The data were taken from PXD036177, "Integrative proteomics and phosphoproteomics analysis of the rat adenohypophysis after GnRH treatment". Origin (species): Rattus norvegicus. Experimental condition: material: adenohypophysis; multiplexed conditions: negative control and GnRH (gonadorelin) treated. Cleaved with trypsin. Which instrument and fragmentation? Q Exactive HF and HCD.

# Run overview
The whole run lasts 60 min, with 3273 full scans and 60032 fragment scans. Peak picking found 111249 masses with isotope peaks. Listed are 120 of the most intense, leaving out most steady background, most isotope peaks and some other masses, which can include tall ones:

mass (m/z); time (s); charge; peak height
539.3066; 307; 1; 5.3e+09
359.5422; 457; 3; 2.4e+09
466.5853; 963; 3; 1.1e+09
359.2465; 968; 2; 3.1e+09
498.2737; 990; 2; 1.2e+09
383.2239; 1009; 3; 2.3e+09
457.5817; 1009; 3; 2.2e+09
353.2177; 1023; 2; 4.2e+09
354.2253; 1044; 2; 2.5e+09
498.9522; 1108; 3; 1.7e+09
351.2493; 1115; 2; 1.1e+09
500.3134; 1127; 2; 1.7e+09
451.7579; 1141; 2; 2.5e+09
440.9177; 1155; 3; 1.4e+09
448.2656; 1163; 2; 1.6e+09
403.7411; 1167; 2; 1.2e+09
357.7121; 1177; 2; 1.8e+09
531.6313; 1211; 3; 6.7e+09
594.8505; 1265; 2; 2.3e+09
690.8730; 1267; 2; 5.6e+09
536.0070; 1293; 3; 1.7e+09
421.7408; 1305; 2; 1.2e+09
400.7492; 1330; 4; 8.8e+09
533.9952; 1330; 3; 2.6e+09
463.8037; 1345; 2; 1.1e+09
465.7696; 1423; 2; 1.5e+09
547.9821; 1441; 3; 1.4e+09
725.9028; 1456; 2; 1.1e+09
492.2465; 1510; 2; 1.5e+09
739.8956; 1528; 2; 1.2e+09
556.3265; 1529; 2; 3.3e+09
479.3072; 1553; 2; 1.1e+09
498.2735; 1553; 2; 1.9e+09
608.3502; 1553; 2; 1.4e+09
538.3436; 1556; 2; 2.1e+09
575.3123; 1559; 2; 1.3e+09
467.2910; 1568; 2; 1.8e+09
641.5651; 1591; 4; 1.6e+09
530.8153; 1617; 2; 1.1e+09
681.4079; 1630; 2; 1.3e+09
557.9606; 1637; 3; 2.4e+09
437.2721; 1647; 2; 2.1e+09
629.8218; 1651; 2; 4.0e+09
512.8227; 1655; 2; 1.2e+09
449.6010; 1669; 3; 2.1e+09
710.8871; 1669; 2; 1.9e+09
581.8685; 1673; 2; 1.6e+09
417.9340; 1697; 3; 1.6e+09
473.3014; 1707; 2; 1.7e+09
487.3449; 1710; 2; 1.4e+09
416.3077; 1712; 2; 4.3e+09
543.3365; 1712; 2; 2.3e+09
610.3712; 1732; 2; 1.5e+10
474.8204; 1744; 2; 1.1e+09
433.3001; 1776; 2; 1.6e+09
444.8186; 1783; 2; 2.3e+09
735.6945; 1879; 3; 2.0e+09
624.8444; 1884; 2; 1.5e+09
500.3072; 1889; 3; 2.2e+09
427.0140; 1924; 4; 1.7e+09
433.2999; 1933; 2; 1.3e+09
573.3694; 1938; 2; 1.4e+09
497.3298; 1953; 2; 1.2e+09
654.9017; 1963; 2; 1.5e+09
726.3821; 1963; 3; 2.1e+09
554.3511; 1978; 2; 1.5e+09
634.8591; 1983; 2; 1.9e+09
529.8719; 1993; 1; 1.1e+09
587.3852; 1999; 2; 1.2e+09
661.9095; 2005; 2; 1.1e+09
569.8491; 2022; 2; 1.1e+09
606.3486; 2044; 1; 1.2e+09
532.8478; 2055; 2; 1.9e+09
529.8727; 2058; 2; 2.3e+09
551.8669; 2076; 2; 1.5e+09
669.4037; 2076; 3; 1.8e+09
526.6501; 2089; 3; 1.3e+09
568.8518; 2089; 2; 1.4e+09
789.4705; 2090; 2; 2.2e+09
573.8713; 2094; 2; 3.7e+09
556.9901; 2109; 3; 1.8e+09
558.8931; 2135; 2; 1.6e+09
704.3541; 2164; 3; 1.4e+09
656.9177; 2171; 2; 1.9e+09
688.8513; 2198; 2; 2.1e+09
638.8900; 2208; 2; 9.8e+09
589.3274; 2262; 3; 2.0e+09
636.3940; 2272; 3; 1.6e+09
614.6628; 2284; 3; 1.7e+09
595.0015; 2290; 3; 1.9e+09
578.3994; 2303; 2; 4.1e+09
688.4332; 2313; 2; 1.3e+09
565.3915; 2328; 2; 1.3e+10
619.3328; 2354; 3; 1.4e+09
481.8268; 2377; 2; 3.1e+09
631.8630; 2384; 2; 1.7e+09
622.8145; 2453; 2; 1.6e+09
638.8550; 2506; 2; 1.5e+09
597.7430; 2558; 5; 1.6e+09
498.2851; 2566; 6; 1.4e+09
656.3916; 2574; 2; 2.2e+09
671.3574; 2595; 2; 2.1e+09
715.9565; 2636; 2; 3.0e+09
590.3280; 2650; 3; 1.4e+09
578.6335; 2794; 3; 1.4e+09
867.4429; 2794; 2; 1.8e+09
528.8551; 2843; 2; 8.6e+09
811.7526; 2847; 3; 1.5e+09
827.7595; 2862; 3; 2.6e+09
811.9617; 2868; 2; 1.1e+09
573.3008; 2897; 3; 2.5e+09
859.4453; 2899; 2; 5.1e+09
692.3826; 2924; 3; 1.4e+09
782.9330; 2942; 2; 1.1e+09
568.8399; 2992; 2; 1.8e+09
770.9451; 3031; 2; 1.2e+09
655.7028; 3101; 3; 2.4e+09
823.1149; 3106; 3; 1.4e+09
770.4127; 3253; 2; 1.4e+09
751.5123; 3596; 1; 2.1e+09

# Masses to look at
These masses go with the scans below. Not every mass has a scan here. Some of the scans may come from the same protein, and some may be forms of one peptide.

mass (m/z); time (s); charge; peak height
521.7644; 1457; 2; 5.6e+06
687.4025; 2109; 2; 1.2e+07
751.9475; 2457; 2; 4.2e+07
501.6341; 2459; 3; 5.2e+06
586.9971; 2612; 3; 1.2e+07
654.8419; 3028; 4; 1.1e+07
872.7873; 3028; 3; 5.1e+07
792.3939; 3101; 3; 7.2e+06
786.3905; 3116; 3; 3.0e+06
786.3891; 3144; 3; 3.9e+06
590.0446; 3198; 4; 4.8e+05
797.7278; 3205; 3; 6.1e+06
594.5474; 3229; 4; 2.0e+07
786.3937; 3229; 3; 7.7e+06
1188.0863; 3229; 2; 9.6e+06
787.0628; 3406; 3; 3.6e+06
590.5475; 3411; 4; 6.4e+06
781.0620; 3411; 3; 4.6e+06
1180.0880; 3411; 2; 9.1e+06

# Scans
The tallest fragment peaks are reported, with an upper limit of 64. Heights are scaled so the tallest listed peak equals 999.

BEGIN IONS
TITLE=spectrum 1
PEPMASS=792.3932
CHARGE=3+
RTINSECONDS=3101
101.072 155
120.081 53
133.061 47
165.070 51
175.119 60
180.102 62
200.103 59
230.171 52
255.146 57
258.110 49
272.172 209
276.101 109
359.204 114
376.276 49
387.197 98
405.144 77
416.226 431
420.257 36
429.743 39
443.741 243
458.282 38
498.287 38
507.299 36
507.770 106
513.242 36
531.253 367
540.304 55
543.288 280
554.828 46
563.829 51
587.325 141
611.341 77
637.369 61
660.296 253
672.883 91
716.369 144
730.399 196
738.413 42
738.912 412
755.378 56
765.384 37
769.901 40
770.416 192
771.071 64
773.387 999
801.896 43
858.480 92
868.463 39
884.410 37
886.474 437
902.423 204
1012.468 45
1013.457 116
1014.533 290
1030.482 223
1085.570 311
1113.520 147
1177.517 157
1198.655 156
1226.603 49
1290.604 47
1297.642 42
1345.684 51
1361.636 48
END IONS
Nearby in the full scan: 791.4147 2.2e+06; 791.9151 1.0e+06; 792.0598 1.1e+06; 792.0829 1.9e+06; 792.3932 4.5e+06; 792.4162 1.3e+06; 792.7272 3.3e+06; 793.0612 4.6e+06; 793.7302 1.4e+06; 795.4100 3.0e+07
Ions assigned: 175.119 -> y1, 272.172 -> y2, 359.204 -> y3, 416.226 -> y4, 531.253 -> y5, 660.296 -> y6, 387.197 -> y7++, 902.423 -> y8, 1030.482 -> y9, 1177.517 -> y10, 1290.604 -> y11, 1361.636 -> y12, 801.896 -> y14++, 458.282 -> b2, 587.325 -> b3, 716.369 -> b4, 773.387 -> b5, 886.474 -> b6, 1014.533 -> b7, 1085.570 -> b8, 1198.655 -> b9, 1345.684 -> b10, 255.146 -> y2-NH3, 200.103 -> y4-NH3++, 513.242 -> y5-H2O, 884.410 -> y8-H2O, 1012.468 -> y9-H2O, 1013.457 -> y9-NH3, 1113.520 -> y10-CH4SO, 1226.603 -> y11-CH4SO, 1297.642 -> y12-CH4SO, 769.901 -> y14-CH4SO++, 755.378 -> b5-H2O, 868.463 -> b6-H2O, 858.480 -> a6, 258.110 -> int. QE, 276.101 -> int. M[+15.9949]Q, 405.144 -> int. M[+15.9949]QE, 101.072 -> immonium Q, 230.171 -> tag ion
Best hit: [+229.1629]-DLEEGIQALM[+15.9949]QELEDGSPR
Confidence: 0.99

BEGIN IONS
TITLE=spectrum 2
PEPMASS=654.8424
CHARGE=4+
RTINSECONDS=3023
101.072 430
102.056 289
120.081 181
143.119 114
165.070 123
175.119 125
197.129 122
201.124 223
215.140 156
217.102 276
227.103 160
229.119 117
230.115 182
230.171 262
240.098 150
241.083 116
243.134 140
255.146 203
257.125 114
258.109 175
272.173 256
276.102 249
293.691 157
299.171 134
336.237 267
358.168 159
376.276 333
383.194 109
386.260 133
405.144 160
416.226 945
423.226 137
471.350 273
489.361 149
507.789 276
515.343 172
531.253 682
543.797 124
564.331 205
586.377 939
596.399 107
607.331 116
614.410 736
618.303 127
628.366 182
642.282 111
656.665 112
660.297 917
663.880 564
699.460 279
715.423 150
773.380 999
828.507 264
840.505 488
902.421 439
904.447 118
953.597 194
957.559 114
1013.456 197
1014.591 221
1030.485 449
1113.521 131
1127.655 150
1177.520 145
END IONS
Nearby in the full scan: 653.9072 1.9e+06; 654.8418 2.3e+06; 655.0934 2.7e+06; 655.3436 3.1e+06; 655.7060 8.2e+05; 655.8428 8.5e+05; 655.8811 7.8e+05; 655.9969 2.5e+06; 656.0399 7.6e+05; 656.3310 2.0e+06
Against scan 1, the neutral mass is about 241.18 Da heavier. Shared peaks include that scan's y1, y2, y4, y5, y6, y8, y9 and y10. Shifted by that mass: scan 1's b2 to 699.460 (b4 here), b3 to 828.507 (b5 here), b6 to 1127.655 (b8 here).
Ions assigned: 175.119 -> y1, 272.173 -> y2, 416.226 -> y4, 531.253 -> y5, 660.297 -> y6, 773.380 -> y7, 902.421 -> y8, 1030.485 -> y9, 1177.520 -> y10, 471.350 -> b2, 586.377 -> b3, 293.691 -> b3++, 699.460 -> b4, 828.507 -> b5, 507.789 -> b7++, 1127.655 -> b8, 564.331 -> b8++, 628.366 -> b9++, 663.880 -> b10++, 255.146 -> y2-NH3, 257.125 -> y5-H2O++, 642.282 -> y6-H2O, 1013.456 -> y9-NH3, 1113.521 -> y10-CH4SO, 201.124 -> int. DL-CO, 215.140 -> int. LE-CO, 229.119 -> int. DL, 230.115 -> int. QE-CO, 240.098 -> int. QE-H2O, 243.134 -> int. LE, 258.109 -> int. QE, 276.102 -> int. M[+15.9949]Q, 299.171 -> int. GIQ, 405.144 -> int. M[+15.9949]QE, 715.423 -> int. K[+229.1629]DLE, 101.072 -> immonium Q, 102.056 -> immonium E, 230.171 -> tag ion
Best hit: LK[+229.1629]DLEEGIQALM[+15.9949]QELEDGSPR
Confidence: 0.99

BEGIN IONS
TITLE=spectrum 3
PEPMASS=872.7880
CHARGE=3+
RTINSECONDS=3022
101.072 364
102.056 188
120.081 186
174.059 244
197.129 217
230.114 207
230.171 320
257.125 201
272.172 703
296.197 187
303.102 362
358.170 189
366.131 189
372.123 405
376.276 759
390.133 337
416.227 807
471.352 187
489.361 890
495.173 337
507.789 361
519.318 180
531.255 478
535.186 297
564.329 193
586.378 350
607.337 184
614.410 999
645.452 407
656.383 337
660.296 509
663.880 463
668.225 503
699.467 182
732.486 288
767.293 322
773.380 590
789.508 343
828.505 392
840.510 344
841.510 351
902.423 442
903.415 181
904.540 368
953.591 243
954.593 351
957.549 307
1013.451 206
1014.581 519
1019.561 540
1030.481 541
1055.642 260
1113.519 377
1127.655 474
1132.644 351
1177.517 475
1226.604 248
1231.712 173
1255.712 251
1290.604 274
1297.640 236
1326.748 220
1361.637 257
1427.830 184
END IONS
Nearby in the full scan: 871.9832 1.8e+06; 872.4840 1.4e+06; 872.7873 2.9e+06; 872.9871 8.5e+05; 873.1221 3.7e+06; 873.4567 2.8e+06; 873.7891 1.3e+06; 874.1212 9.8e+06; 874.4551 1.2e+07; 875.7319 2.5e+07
Same neutral mass as scan 2, in a different charge state and at about the same time. The peaks in common include that scan's y2, y4, y5, y6, y7, y8, y9 and y10.
Ions assigned: 272.172 -> y2, 416.227 -> y4, 531.255 -> y5, 660.296 -> y6, 773.380 -> y7, 902.423 -> y8, 1030.481 -> y9, 1177.517 -> y10, 1290.604 -> y11, 1361.637 -> y12, 471.352 -> b2, 586.378 -> b3, 699.467 -> b4, 828.505 -> b5, 957.549 -> b6, 507.789 -> b7++, 1127.655 -> b8, 564.329 -> b8++, 1255.712 -> b9, 1326.748 -> b10, 663.880 -> b10++, 257.125 -> y5-H2O++, 1013.451 -> y9-NH3, 1113.519 -> y10-CH4SO, 1226.604 -> y11-CH4SO, 1297.640 -> y12-CH4SO, 101.072 -> immonium Q, 102.056 -> immonium E, 230.171 -> tag ion
Best hit: LK[+229.1629]DLEEGIQALM[+15.9949]QELEDGSPR
Confidence: 0.99

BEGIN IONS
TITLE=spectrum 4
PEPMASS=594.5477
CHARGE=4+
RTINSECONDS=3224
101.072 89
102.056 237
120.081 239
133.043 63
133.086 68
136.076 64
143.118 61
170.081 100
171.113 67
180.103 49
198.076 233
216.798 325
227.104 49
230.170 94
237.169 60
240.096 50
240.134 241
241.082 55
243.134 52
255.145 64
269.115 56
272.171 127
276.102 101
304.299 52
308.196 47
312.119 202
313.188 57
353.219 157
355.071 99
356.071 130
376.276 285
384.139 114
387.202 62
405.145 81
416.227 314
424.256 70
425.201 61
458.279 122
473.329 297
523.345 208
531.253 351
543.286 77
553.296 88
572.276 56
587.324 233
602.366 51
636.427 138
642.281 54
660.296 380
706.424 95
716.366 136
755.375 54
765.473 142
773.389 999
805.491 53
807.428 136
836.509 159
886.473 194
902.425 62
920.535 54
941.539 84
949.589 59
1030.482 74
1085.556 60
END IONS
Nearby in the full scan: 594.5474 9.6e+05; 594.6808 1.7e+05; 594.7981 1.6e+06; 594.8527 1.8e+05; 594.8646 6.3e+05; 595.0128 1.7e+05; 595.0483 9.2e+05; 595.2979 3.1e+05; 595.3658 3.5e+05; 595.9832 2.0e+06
Same neutral mass as scan 1, in a different charge state, but 2 min later. Shared peaks include that scan's b5, b6, y2, y4, y5, y6, y8 and y9.
Ions assigned: 272.171 -> y2, 180.103 -> y3++, 416.227 -> y4, 531.253 -> y5, 660.296 -> y6, 902.425 -> y8, 1030.482 -> y9, 458.279 -> b2, 587.324 -> b3, 716.366 -> b4, 773.389 -> b5, 886.473 -> b6, 255.145 -> y2-NH3, 642.281 -> y6-H2O, 755.375 -> b5-H2O, 313.188 -> int. IQA, 405.145 -> int. M[+15.9949]QE, 101.072 -> immonium Q, 102.056 -> immonium E, 230.170 -> tag ion
Best hit: [+229.1629]-DLEEGIQALM[+15.9949]QELEDGSPR
Confidence: 0.99

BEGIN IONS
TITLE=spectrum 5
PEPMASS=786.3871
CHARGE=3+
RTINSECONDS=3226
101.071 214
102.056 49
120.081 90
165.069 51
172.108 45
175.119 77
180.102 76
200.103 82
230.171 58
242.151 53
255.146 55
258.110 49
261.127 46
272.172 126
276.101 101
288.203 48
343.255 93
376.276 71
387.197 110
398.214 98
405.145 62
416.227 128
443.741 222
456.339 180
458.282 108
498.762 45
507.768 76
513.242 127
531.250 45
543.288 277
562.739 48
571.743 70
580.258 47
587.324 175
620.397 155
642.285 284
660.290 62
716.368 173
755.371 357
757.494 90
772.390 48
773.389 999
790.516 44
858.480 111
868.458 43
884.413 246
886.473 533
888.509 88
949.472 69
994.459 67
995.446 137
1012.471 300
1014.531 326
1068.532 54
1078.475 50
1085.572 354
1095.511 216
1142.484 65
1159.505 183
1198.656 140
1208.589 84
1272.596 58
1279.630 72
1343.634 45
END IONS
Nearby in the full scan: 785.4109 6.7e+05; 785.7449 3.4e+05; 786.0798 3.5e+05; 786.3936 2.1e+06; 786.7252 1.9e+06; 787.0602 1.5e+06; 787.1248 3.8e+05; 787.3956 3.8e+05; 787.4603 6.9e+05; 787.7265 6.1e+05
Ions assigned: -
Best hit: unassigned

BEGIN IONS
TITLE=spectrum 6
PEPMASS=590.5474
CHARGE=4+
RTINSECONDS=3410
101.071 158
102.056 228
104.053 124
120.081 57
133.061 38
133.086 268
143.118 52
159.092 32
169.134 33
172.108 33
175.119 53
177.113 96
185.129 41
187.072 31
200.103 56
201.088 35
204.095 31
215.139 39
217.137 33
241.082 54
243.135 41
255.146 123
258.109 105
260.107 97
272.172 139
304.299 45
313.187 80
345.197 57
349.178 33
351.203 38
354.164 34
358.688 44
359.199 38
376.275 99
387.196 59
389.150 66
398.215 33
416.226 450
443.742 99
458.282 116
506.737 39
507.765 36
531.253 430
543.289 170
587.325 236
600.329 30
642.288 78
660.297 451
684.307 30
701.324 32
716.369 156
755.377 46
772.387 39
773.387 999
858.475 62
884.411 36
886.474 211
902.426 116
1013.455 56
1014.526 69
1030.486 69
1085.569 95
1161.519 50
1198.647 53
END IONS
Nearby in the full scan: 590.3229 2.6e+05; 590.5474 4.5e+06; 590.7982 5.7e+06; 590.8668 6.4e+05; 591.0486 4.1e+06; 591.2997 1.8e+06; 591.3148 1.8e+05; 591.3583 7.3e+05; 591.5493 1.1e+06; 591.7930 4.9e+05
Relative to scan 1, this peptide measures about 16.00 Da lighter. The peaks in common include that scan's y1, y2, y4, y5, y6, y7++, y8 and y9. Shifted by that mass: scan 1's y10 to 1161.519.
Ions assigned: 175.119 -> y1, 272.172 -> y2, 416.226 -> y4, 531.253 -> y5, 660.297 -> y6, 387.196 -> y7++, 902.426 -> y8, 1030.486 -> y9, 1161.519 -> y10, 345.197 -> b1, 458.282 -> b2, 587.325 -> b3, 716.369 -> b4, 773.387 -> b5, 886.474 -> b6, 1014.526 -> b7, 1085.569 -> b8, 1198.647 -> b9, 255.146 -> y2-NH3, 398.215 -> y4-H2O, 200.103 -> y4-NH3++, 642.288 -> y6-H2O, 884.411 -> y8-H2O, 1013.455 -> y9-NH3, 506.737 -> y9-H2O++, 755.377 -> b5-H2O, 858.475 -> a6, 185.129 -> int. AL, 187.072 -> int. EG, 215.139 -> int. LE-CO, 243.135 -> int. LE, 258.109 -> int. QE, 260.107 -> int. MQ, 313.187 -> int. IQA, 389.150 -> int. MQE, 101.071 -> immonium Q, 102.056 -> immonium E, 104.053 -> immonium M
Best hit: [+229.1629]-DLEEGIQALMQELEDGSPR
Confidence: 0.99

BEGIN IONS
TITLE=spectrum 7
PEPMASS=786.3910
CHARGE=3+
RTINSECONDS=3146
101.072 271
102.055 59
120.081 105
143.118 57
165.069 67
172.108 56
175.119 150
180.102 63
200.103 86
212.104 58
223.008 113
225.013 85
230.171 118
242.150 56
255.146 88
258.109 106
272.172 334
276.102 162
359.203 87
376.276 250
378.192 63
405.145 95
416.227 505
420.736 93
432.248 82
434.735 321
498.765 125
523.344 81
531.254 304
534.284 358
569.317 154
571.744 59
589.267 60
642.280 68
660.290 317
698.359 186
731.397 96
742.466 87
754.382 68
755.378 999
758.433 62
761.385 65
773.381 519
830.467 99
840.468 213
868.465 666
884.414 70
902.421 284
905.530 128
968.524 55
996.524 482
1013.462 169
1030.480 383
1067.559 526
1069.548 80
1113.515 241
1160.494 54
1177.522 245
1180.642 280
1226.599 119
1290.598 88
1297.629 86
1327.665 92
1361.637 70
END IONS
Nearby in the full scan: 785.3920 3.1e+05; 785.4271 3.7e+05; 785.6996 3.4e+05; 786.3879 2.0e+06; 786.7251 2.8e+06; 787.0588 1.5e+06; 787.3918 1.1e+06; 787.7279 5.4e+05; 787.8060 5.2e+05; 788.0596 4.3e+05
Compared with scan 1, this peptide measures about 18.01 Da lighter. The peaks in common include that scan's y4, y5, y6, y8, y9, y10, y11 and y12. Shifted by that mass: that scan's b3 to 569.317, b4 to 698.359, b5 to 755.378, b6 to 868.465, b7 to 996.524.
Ions assigned: 175.119 -> y1, 272.172 -> y2, 359.203 -> y3, 416.227 -> y4, 531.254 -> y5, 660.290 -> y6, 773.381 -> y7, 902.421 -> y8, 1030.480 -> y9, 1177.522 -> y10, 589.267 -> y10++, 1290.598 -> y11, 1361.637 -> y12, 569.317 -> b3, 698.359 -> b4, 755.378 -> b5, 868.465 -> b6, 996.524 -> b7, 1067.559 -> b8, 1180.642 -> b9, 1327.665 -> b10, 255.146 -> y2-NH3, 200.103 -> y4-NH3++, 642.280 -> y6-H2O, 378.192 -> y7-H2O++, 884.414 -> y8-H2O, 1013.462 -> y9-NH3, 1113.515 -> y10-CH4SO, 1160.494 -> y10-NH3, 1226.599 -> y11-CH4SO, 840.468 -> a6, 968.524 -> a7, 242.150 -> int. IQ, 258.109 -> int. QE, 276.102 -> int. M[+15.9949]Q, 405.145 -> int. M[+15.9949]QE, 101.072 -> immonium Q, 102.055 -> immonium E, 230.171 -> tag ion
Best hit: [+229.1629]-D[-18.0106]LEEGIQALM[+15.9949]QELEDGSPR
Confidence: 0.50
Other contenders: [+229.1629]-DLE[-18.0106]EGIQALM[+15.9949]QELEDGSPR - 0.35

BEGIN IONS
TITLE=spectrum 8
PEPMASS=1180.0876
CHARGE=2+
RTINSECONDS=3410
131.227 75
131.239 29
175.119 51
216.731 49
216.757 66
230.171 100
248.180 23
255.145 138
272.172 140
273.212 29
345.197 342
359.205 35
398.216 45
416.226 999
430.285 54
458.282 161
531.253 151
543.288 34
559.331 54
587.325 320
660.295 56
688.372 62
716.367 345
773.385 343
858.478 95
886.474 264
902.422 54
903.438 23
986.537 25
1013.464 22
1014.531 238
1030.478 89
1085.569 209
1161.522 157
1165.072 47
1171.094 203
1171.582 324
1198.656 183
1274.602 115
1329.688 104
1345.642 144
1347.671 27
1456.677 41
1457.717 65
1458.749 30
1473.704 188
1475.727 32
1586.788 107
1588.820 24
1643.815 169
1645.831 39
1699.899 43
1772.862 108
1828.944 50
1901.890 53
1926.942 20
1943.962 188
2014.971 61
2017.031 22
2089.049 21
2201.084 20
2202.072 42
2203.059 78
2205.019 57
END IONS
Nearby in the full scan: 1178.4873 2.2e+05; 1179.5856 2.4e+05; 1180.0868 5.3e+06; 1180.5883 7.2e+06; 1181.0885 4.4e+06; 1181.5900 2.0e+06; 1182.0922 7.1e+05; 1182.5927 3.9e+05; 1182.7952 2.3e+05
The same neutral mass as scan 6, in a different charge state and at about the same time. The peaks in common include scan 6's y1, y2, y4, y5, y6, y8, y9 and y10.
Ions assigned: 175.119 -> y1, 272.172 -> y2, 359.205 -> y3, 416.226 -> y4, 531.253 -> y5, 660.295 -> y6, 902.422 -> y8, 1030.478 -> y9, 1161.522 -> y10, 1274.602 -> y11, 1345.642 -> y12, 1473.704 -> y13, 1643.815 -> y15, 1772.862 -> y16, 1901.890 -> y17, 2014.971 -> y18, 345.197 -> b1, 458.282 -> b2, 587.325 -> b3, 716.367 -> b4, 773.385 -> b5, 886.474 -> b6, 1014.531 -> b7, 1085.569 -> b8, 1198.656 -> b9, 1329.688 -> b10, 1586.788 -> b12, 1943.962 -> b15, 255.145 -> y2-NH3, 398.216 -> y4-H2O, 1013.464 -> y9-NH3, 1456.677 -> y13-NH3, 430.285 -> a2, 559.331 -> a3, 688.372 -> a4, 858.478 -> a6, 986.537 -> a7, 1171.094 -> precursor-H2O++, 1171.582 -> precursor-NH3++, 230.171 -> tag ion
Best hit: [+229.1629]-DLEEGIQALMQELEDGSPR
Confidence: 0.99

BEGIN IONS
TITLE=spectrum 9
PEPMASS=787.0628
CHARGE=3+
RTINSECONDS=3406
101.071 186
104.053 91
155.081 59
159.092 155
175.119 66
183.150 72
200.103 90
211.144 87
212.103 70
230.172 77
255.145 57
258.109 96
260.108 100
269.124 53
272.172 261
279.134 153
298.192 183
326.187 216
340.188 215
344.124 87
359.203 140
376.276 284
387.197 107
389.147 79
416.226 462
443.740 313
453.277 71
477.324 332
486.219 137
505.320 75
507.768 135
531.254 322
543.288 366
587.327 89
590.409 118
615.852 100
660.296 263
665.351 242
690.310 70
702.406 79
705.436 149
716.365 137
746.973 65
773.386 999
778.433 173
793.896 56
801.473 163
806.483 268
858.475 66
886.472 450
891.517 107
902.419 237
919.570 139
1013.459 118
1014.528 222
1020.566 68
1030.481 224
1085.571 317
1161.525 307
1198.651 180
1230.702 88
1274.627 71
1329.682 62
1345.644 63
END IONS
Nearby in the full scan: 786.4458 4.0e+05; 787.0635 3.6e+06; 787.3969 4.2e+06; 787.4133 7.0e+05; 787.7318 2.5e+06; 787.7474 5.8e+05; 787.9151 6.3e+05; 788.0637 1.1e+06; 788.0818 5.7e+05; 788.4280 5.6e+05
The same neutral mass as scan 8, in a different charge state and at about the same time. The peaks in common include scan 8's y3, y4, y5, y6, y8, y9, y10 and y12.
Ions assigned: 175.119 -> y1, 272.172 -> y2, 359.203 -> y3, 416.226 -> y4, 531.254 -> y5, 660.296 -> y6, 387.197 -> y7++, 902.419 -> y8, 1030.481 -> y9, 1161.525 -> y10, 1345.644 -> y12, 793.896 -> y14++, 587.327 -> b3, 716.365 -> b4, 773.386 -> b5, 886.472 -> b6, 1014.528 -> b7, 1085.571 -> b8, 1198.651 -> b9, 1329.682 -> b10, 255.145 -> y2-NH3, 200.103 -> y4-NH3++, 1013.459 -> y9-NH3, 858.475 -> a6, 258.109 -> int. QE, 260.108 -> int. MQ, 389.147 -> int. MQE, 101.071 -> immonium Q, 104.053 -> immonium M, 230.172 -> tag ion
Best hit: [+229.1629]-DLEEGIQALMQELEDGSPR
Confidence: 0.99

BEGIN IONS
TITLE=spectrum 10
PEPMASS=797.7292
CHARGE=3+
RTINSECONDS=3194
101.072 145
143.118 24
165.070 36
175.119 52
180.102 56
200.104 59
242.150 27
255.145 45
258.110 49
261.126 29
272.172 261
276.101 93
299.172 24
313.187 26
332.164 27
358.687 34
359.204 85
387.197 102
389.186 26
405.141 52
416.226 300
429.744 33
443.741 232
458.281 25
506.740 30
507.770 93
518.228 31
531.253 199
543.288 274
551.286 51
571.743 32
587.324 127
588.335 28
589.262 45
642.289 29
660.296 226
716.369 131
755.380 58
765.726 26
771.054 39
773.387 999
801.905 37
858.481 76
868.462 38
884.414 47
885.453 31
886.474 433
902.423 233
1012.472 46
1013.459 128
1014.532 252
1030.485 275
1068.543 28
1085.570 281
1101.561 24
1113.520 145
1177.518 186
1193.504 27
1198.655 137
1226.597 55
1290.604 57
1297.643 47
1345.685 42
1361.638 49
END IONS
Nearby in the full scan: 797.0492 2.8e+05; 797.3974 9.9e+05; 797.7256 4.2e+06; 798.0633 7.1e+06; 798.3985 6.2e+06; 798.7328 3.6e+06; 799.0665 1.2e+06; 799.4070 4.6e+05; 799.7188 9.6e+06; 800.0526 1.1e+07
Ions assigned: -
Best hit: unknown

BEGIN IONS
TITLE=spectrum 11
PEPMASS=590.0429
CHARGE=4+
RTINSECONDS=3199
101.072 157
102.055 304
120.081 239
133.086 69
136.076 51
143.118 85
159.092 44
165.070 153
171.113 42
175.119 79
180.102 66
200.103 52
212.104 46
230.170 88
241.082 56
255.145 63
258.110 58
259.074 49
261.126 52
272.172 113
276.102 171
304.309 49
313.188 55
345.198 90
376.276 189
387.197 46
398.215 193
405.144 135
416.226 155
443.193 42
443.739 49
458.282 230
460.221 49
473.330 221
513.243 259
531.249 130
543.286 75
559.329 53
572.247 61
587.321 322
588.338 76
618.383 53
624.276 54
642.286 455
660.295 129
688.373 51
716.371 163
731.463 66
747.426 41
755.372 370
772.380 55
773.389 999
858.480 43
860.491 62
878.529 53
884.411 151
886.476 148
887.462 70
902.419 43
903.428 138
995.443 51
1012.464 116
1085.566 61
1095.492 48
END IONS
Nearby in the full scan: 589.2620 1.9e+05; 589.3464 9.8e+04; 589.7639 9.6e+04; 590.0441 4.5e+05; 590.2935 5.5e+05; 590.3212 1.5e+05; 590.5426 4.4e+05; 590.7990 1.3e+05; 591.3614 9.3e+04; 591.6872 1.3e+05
Ions assigned: 175.119 -> y1, 272.172 -> y2, 416.226 -> y4, 513.243 -> y5, 642.286 -> y6, 755.372 -> y7, 884.411 -> y8, 1012.464 -> y9, 345.198 -> b1, 458.282 -> b2, 587.321 -> b3, 716.371 -> b4, 773.389 -> b5, 886.476 -> b6, 1085.566 -> b8, 255.145 -> y2-NH3, 398.215 -> y4-H2O, 200.103 -> y4-NH3++, 624.276 -> y6-H2O, 995.443 -> y9-NH3, 559.329 -> a3, 688.373 -> a4, 858.480 -> a6, 143.118 -> int. GI-CO, 171.113 -> int. GI, 258.110 -> int. QE, 261.126 -> int. LM[+15.9949], 276.102 -> int. M[+15.9949]Q, 313.188 -> int. IQA, 405.144 -> int. M[+15.9949]QE, 460.221 -> int. QALM[+15.9949], 101.072 -> immonium Q, 102.055 -> immonium E, 230.170 -> tag ion
Best hit: [+229.1629]-DLEEGIQALM[+15.9949]QELED[-18.0106]GSPR
Confidence: 0.35
Other contenders: [+229.1629]-DLEEGIQALM[+15.9949]QELE[-18.0106]DGSPR - 0.30; [+229.1629]-DLEEGIQALM[+15.9949]QELEDGS[-18.0106]PR - 0.25

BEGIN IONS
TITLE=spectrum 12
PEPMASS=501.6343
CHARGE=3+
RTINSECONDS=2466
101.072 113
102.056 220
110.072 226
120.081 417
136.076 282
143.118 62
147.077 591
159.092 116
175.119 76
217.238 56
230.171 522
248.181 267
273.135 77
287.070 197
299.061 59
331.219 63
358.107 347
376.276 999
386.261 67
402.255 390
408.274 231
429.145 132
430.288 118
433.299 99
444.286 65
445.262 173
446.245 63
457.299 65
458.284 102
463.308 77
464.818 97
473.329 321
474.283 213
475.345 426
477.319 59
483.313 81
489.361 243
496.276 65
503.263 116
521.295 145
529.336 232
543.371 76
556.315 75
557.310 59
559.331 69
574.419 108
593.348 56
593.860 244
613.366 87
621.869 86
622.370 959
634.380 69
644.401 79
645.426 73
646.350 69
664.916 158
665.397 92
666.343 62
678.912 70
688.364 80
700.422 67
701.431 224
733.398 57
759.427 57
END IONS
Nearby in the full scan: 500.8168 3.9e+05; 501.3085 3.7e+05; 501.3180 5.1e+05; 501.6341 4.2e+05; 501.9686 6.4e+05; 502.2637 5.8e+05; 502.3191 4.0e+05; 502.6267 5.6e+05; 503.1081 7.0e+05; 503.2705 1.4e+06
Ions assigned: 147.077 -> y1, 408.274 -> b3++, 464.818 -> b4++, 529.336 -> b5++, 593.860 -> b6++, 622.370 -> b7++, 678.912 -> b8++, 613.366 -> b7-H2O++, 101.072 -> immonium Q, 102.056 -> immonium E, 230.171 -> tag ion
Best hit: [+229.1629]-LK[+229.1629]DLEEGIQ
Confidence: 0.98

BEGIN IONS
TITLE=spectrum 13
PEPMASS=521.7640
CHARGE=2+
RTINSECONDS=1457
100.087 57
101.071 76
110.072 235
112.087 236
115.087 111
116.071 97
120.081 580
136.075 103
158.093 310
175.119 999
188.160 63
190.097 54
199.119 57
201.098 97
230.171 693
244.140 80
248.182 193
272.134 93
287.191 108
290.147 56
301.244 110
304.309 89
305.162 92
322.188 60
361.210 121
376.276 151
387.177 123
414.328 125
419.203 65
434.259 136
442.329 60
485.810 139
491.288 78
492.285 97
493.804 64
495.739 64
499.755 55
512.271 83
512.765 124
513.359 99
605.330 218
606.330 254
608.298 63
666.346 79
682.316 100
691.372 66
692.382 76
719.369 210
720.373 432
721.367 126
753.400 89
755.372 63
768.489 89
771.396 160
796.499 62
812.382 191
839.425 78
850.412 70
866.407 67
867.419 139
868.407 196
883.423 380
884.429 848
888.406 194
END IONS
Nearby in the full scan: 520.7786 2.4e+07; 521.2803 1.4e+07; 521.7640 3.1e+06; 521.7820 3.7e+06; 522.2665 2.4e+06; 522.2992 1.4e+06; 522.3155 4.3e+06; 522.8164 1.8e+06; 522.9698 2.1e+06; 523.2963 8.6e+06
Ions assigned: 175.119 -> y1, 290.147 -> y2, 682.316 -> y6, 361.210 -> b1, 666.346 -> b4, 868.407 -> b6, 158.093 -> y1-NH3, 272.134 -> y2-H2O, 512.765 -> precursor-H2O++, 112.087 -> immonium R-NH3, 120.081 -> immonium F, 230.171 -> tag ion
Best hit: [+229.1629]-MFGTSDR
Confidence: 0.90

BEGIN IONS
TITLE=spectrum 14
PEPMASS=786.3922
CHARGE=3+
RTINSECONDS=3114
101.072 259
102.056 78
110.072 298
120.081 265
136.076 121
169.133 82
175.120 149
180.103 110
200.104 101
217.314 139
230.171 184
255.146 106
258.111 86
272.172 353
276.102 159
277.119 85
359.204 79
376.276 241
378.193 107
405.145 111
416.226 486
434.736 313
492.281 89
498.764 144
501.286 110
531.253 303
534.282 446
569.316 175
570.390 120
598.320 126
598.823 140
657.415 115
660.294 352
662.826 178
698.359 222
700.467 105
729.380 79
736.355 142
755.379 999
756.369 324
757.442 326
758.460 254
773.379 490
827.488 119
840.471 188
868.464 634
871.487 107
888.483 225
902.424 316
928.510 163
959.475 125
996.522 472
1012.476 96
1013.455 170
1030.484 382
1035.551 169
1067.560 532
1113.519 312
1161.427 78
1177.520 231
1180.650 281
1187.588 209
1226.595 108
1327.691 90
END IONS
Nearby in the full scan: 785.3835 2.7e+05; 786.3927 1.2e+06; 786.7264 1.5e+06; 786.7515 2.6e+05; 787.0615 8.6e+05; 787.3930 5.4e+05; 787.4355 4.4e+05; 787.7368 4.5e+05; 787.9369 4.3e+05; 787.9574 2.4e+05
Compared with scan 1, the neutral mass is about 18.00 Da lighter. Shared peaks include that scan's y2, y3, y4, y5, y6, y8, y9 and y10. Moved by the same mass: scan 1's b3 to 569.316, b4 to 698.359, b5 to 755.379, b6 to 868.464, b7 to 996.522.
Ions assigned: 175.120 -> y1, 272.172 -> y2, 359.204 -> y3, 416.226 -> y4, 531.253 -> y5, 660.294 -> y6, 773.379 -> y7, 902.424 -> y8, 1030.484 -> y9, 1177.520 -> y10, 569.316 -> b3, 698.359 -> b4, 755.379 -> b5, 868.464 -> b6, 996.522 -> b7, 1067.560 -> b8, 1180.650 -> b9, 1327.691 -> b10, 255.146 -> y2-NH3, 200.104 -> y4-NH3++, 378.193 -> y7-H2O++, 1012.476 -> y9-H2O, 1013.455 -> y9-NH3, 1113.519 -> y10-CH4SO, 840.471 -> a6, 258.111 -> int. QE, 276.102 -> int. M[+15.9949]Q, 405.145 -> int. M[+15.9949]QE, 101.072 -> immonium Q, 102.056 -> immonium E, 230.171 -> tag ion
Best hit: [+229.1629]-D[-18.0106]LEEGIQALM[+15.9949]QELEDGSPR
Confidence: 0.50
Other contenders: [+229.1629]-DLE[-18.0106]EGIQALM[+15.9949]QELEDGSPR - 0.35

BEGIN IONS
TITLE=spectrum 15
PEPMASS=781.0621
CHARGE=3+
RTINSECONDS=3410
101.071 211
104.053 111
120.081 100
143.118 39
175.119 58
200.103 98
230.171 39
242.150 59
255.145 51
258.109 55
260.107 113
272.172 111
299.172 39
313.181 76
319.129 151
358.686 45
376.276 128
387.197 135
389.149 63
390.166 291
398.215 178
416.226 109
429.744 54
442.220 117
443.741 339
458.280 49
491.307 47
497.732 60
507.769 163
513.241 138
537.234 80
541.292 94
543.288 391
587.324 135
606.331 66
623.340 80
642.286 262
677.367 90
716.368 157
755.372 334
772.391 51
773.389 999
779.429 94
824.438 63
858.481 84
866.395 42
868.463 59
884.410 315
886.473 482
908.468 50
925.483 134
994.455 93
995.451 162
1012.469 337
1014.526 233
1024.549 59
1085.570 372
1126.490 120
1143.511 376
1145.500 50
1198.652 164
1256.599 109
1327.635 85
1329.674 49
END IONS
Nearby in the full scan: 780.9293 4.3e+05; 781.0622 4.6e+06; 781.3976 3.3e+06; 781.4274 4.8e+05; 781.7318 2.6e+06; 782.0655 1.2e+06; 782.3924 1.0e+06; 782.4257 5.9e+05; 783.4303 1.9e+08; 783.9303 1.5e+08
Ions assigned: -
Best hit: no confident match

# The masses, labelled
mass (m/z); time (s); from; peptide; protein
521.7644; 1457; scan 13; [+229.1629]-MFGTSDR; Gh1
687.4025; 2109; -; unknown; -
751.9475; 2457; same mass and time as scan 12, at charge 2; [+229.1629]-LK[+229.1629]DLEEGIQ; Gh1
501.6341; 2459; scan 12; [+229.1629]-LK[+229.1629]DLEEGIQ; Gh1
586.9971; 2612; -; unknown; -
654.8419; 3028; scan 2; LK[+229.1629]DLEEGIQALM[+15.9949]QELEDGSPR; Gh1
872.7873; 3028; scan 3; LK[+229.1629]DLEEGIQALM[+15.9949]QELEDGSPR; Gh1
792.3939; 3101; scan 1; [+229.1629]-DLEEGIQALM[+15.9949]QELEDGSPR; Gh1
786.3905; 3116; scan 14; [+229.1629]-D[-18.0106]LEEGIQALM[+15.9949]QELEDGSPR (site uncertain); Gh1
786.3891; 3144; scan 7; [+229.1629]-D[-18.0106]LEEGIQALM[+15.9949]QELEDGSPR (site uncertain); Gh1
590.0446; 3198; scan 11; [+229.1629]-DLEEGIQALM[+15.9949]QELED[-18.0106]GSPR (site uncertain); Gh1
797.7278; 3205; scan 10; unknown; -
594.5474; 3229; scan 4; [+229.1629]-DLEEGIQALM[+15.9949]QELEDGSPR; Gh1
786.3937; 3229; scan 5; unknown; -
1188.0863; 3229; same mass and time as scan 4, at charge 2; [+229.1629]-DLEEGIQALM[+15.9949]QELEDGSPR; Gh1
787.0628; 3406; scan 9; [+229.1629]-DLEEGIQALMQELEDGSPR; Gh1
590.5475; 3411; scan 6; [+229.1629]-DLEEGIQALMQELEDGSPR; Gh1
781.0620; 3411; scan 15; unknown; -
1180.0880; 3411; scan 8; [+229.1629]-DLEEGIQALMQELEDGSPR; Gh1

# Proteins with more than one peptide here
- Scans 1, 2, 3, 4, 6, 7, 8, 9, 11, 12, 13 and 14: 4 peptides of Somatotropin (Gh1, P01244). These scans cover residues 127-133 and 138-158 of its 216 residues.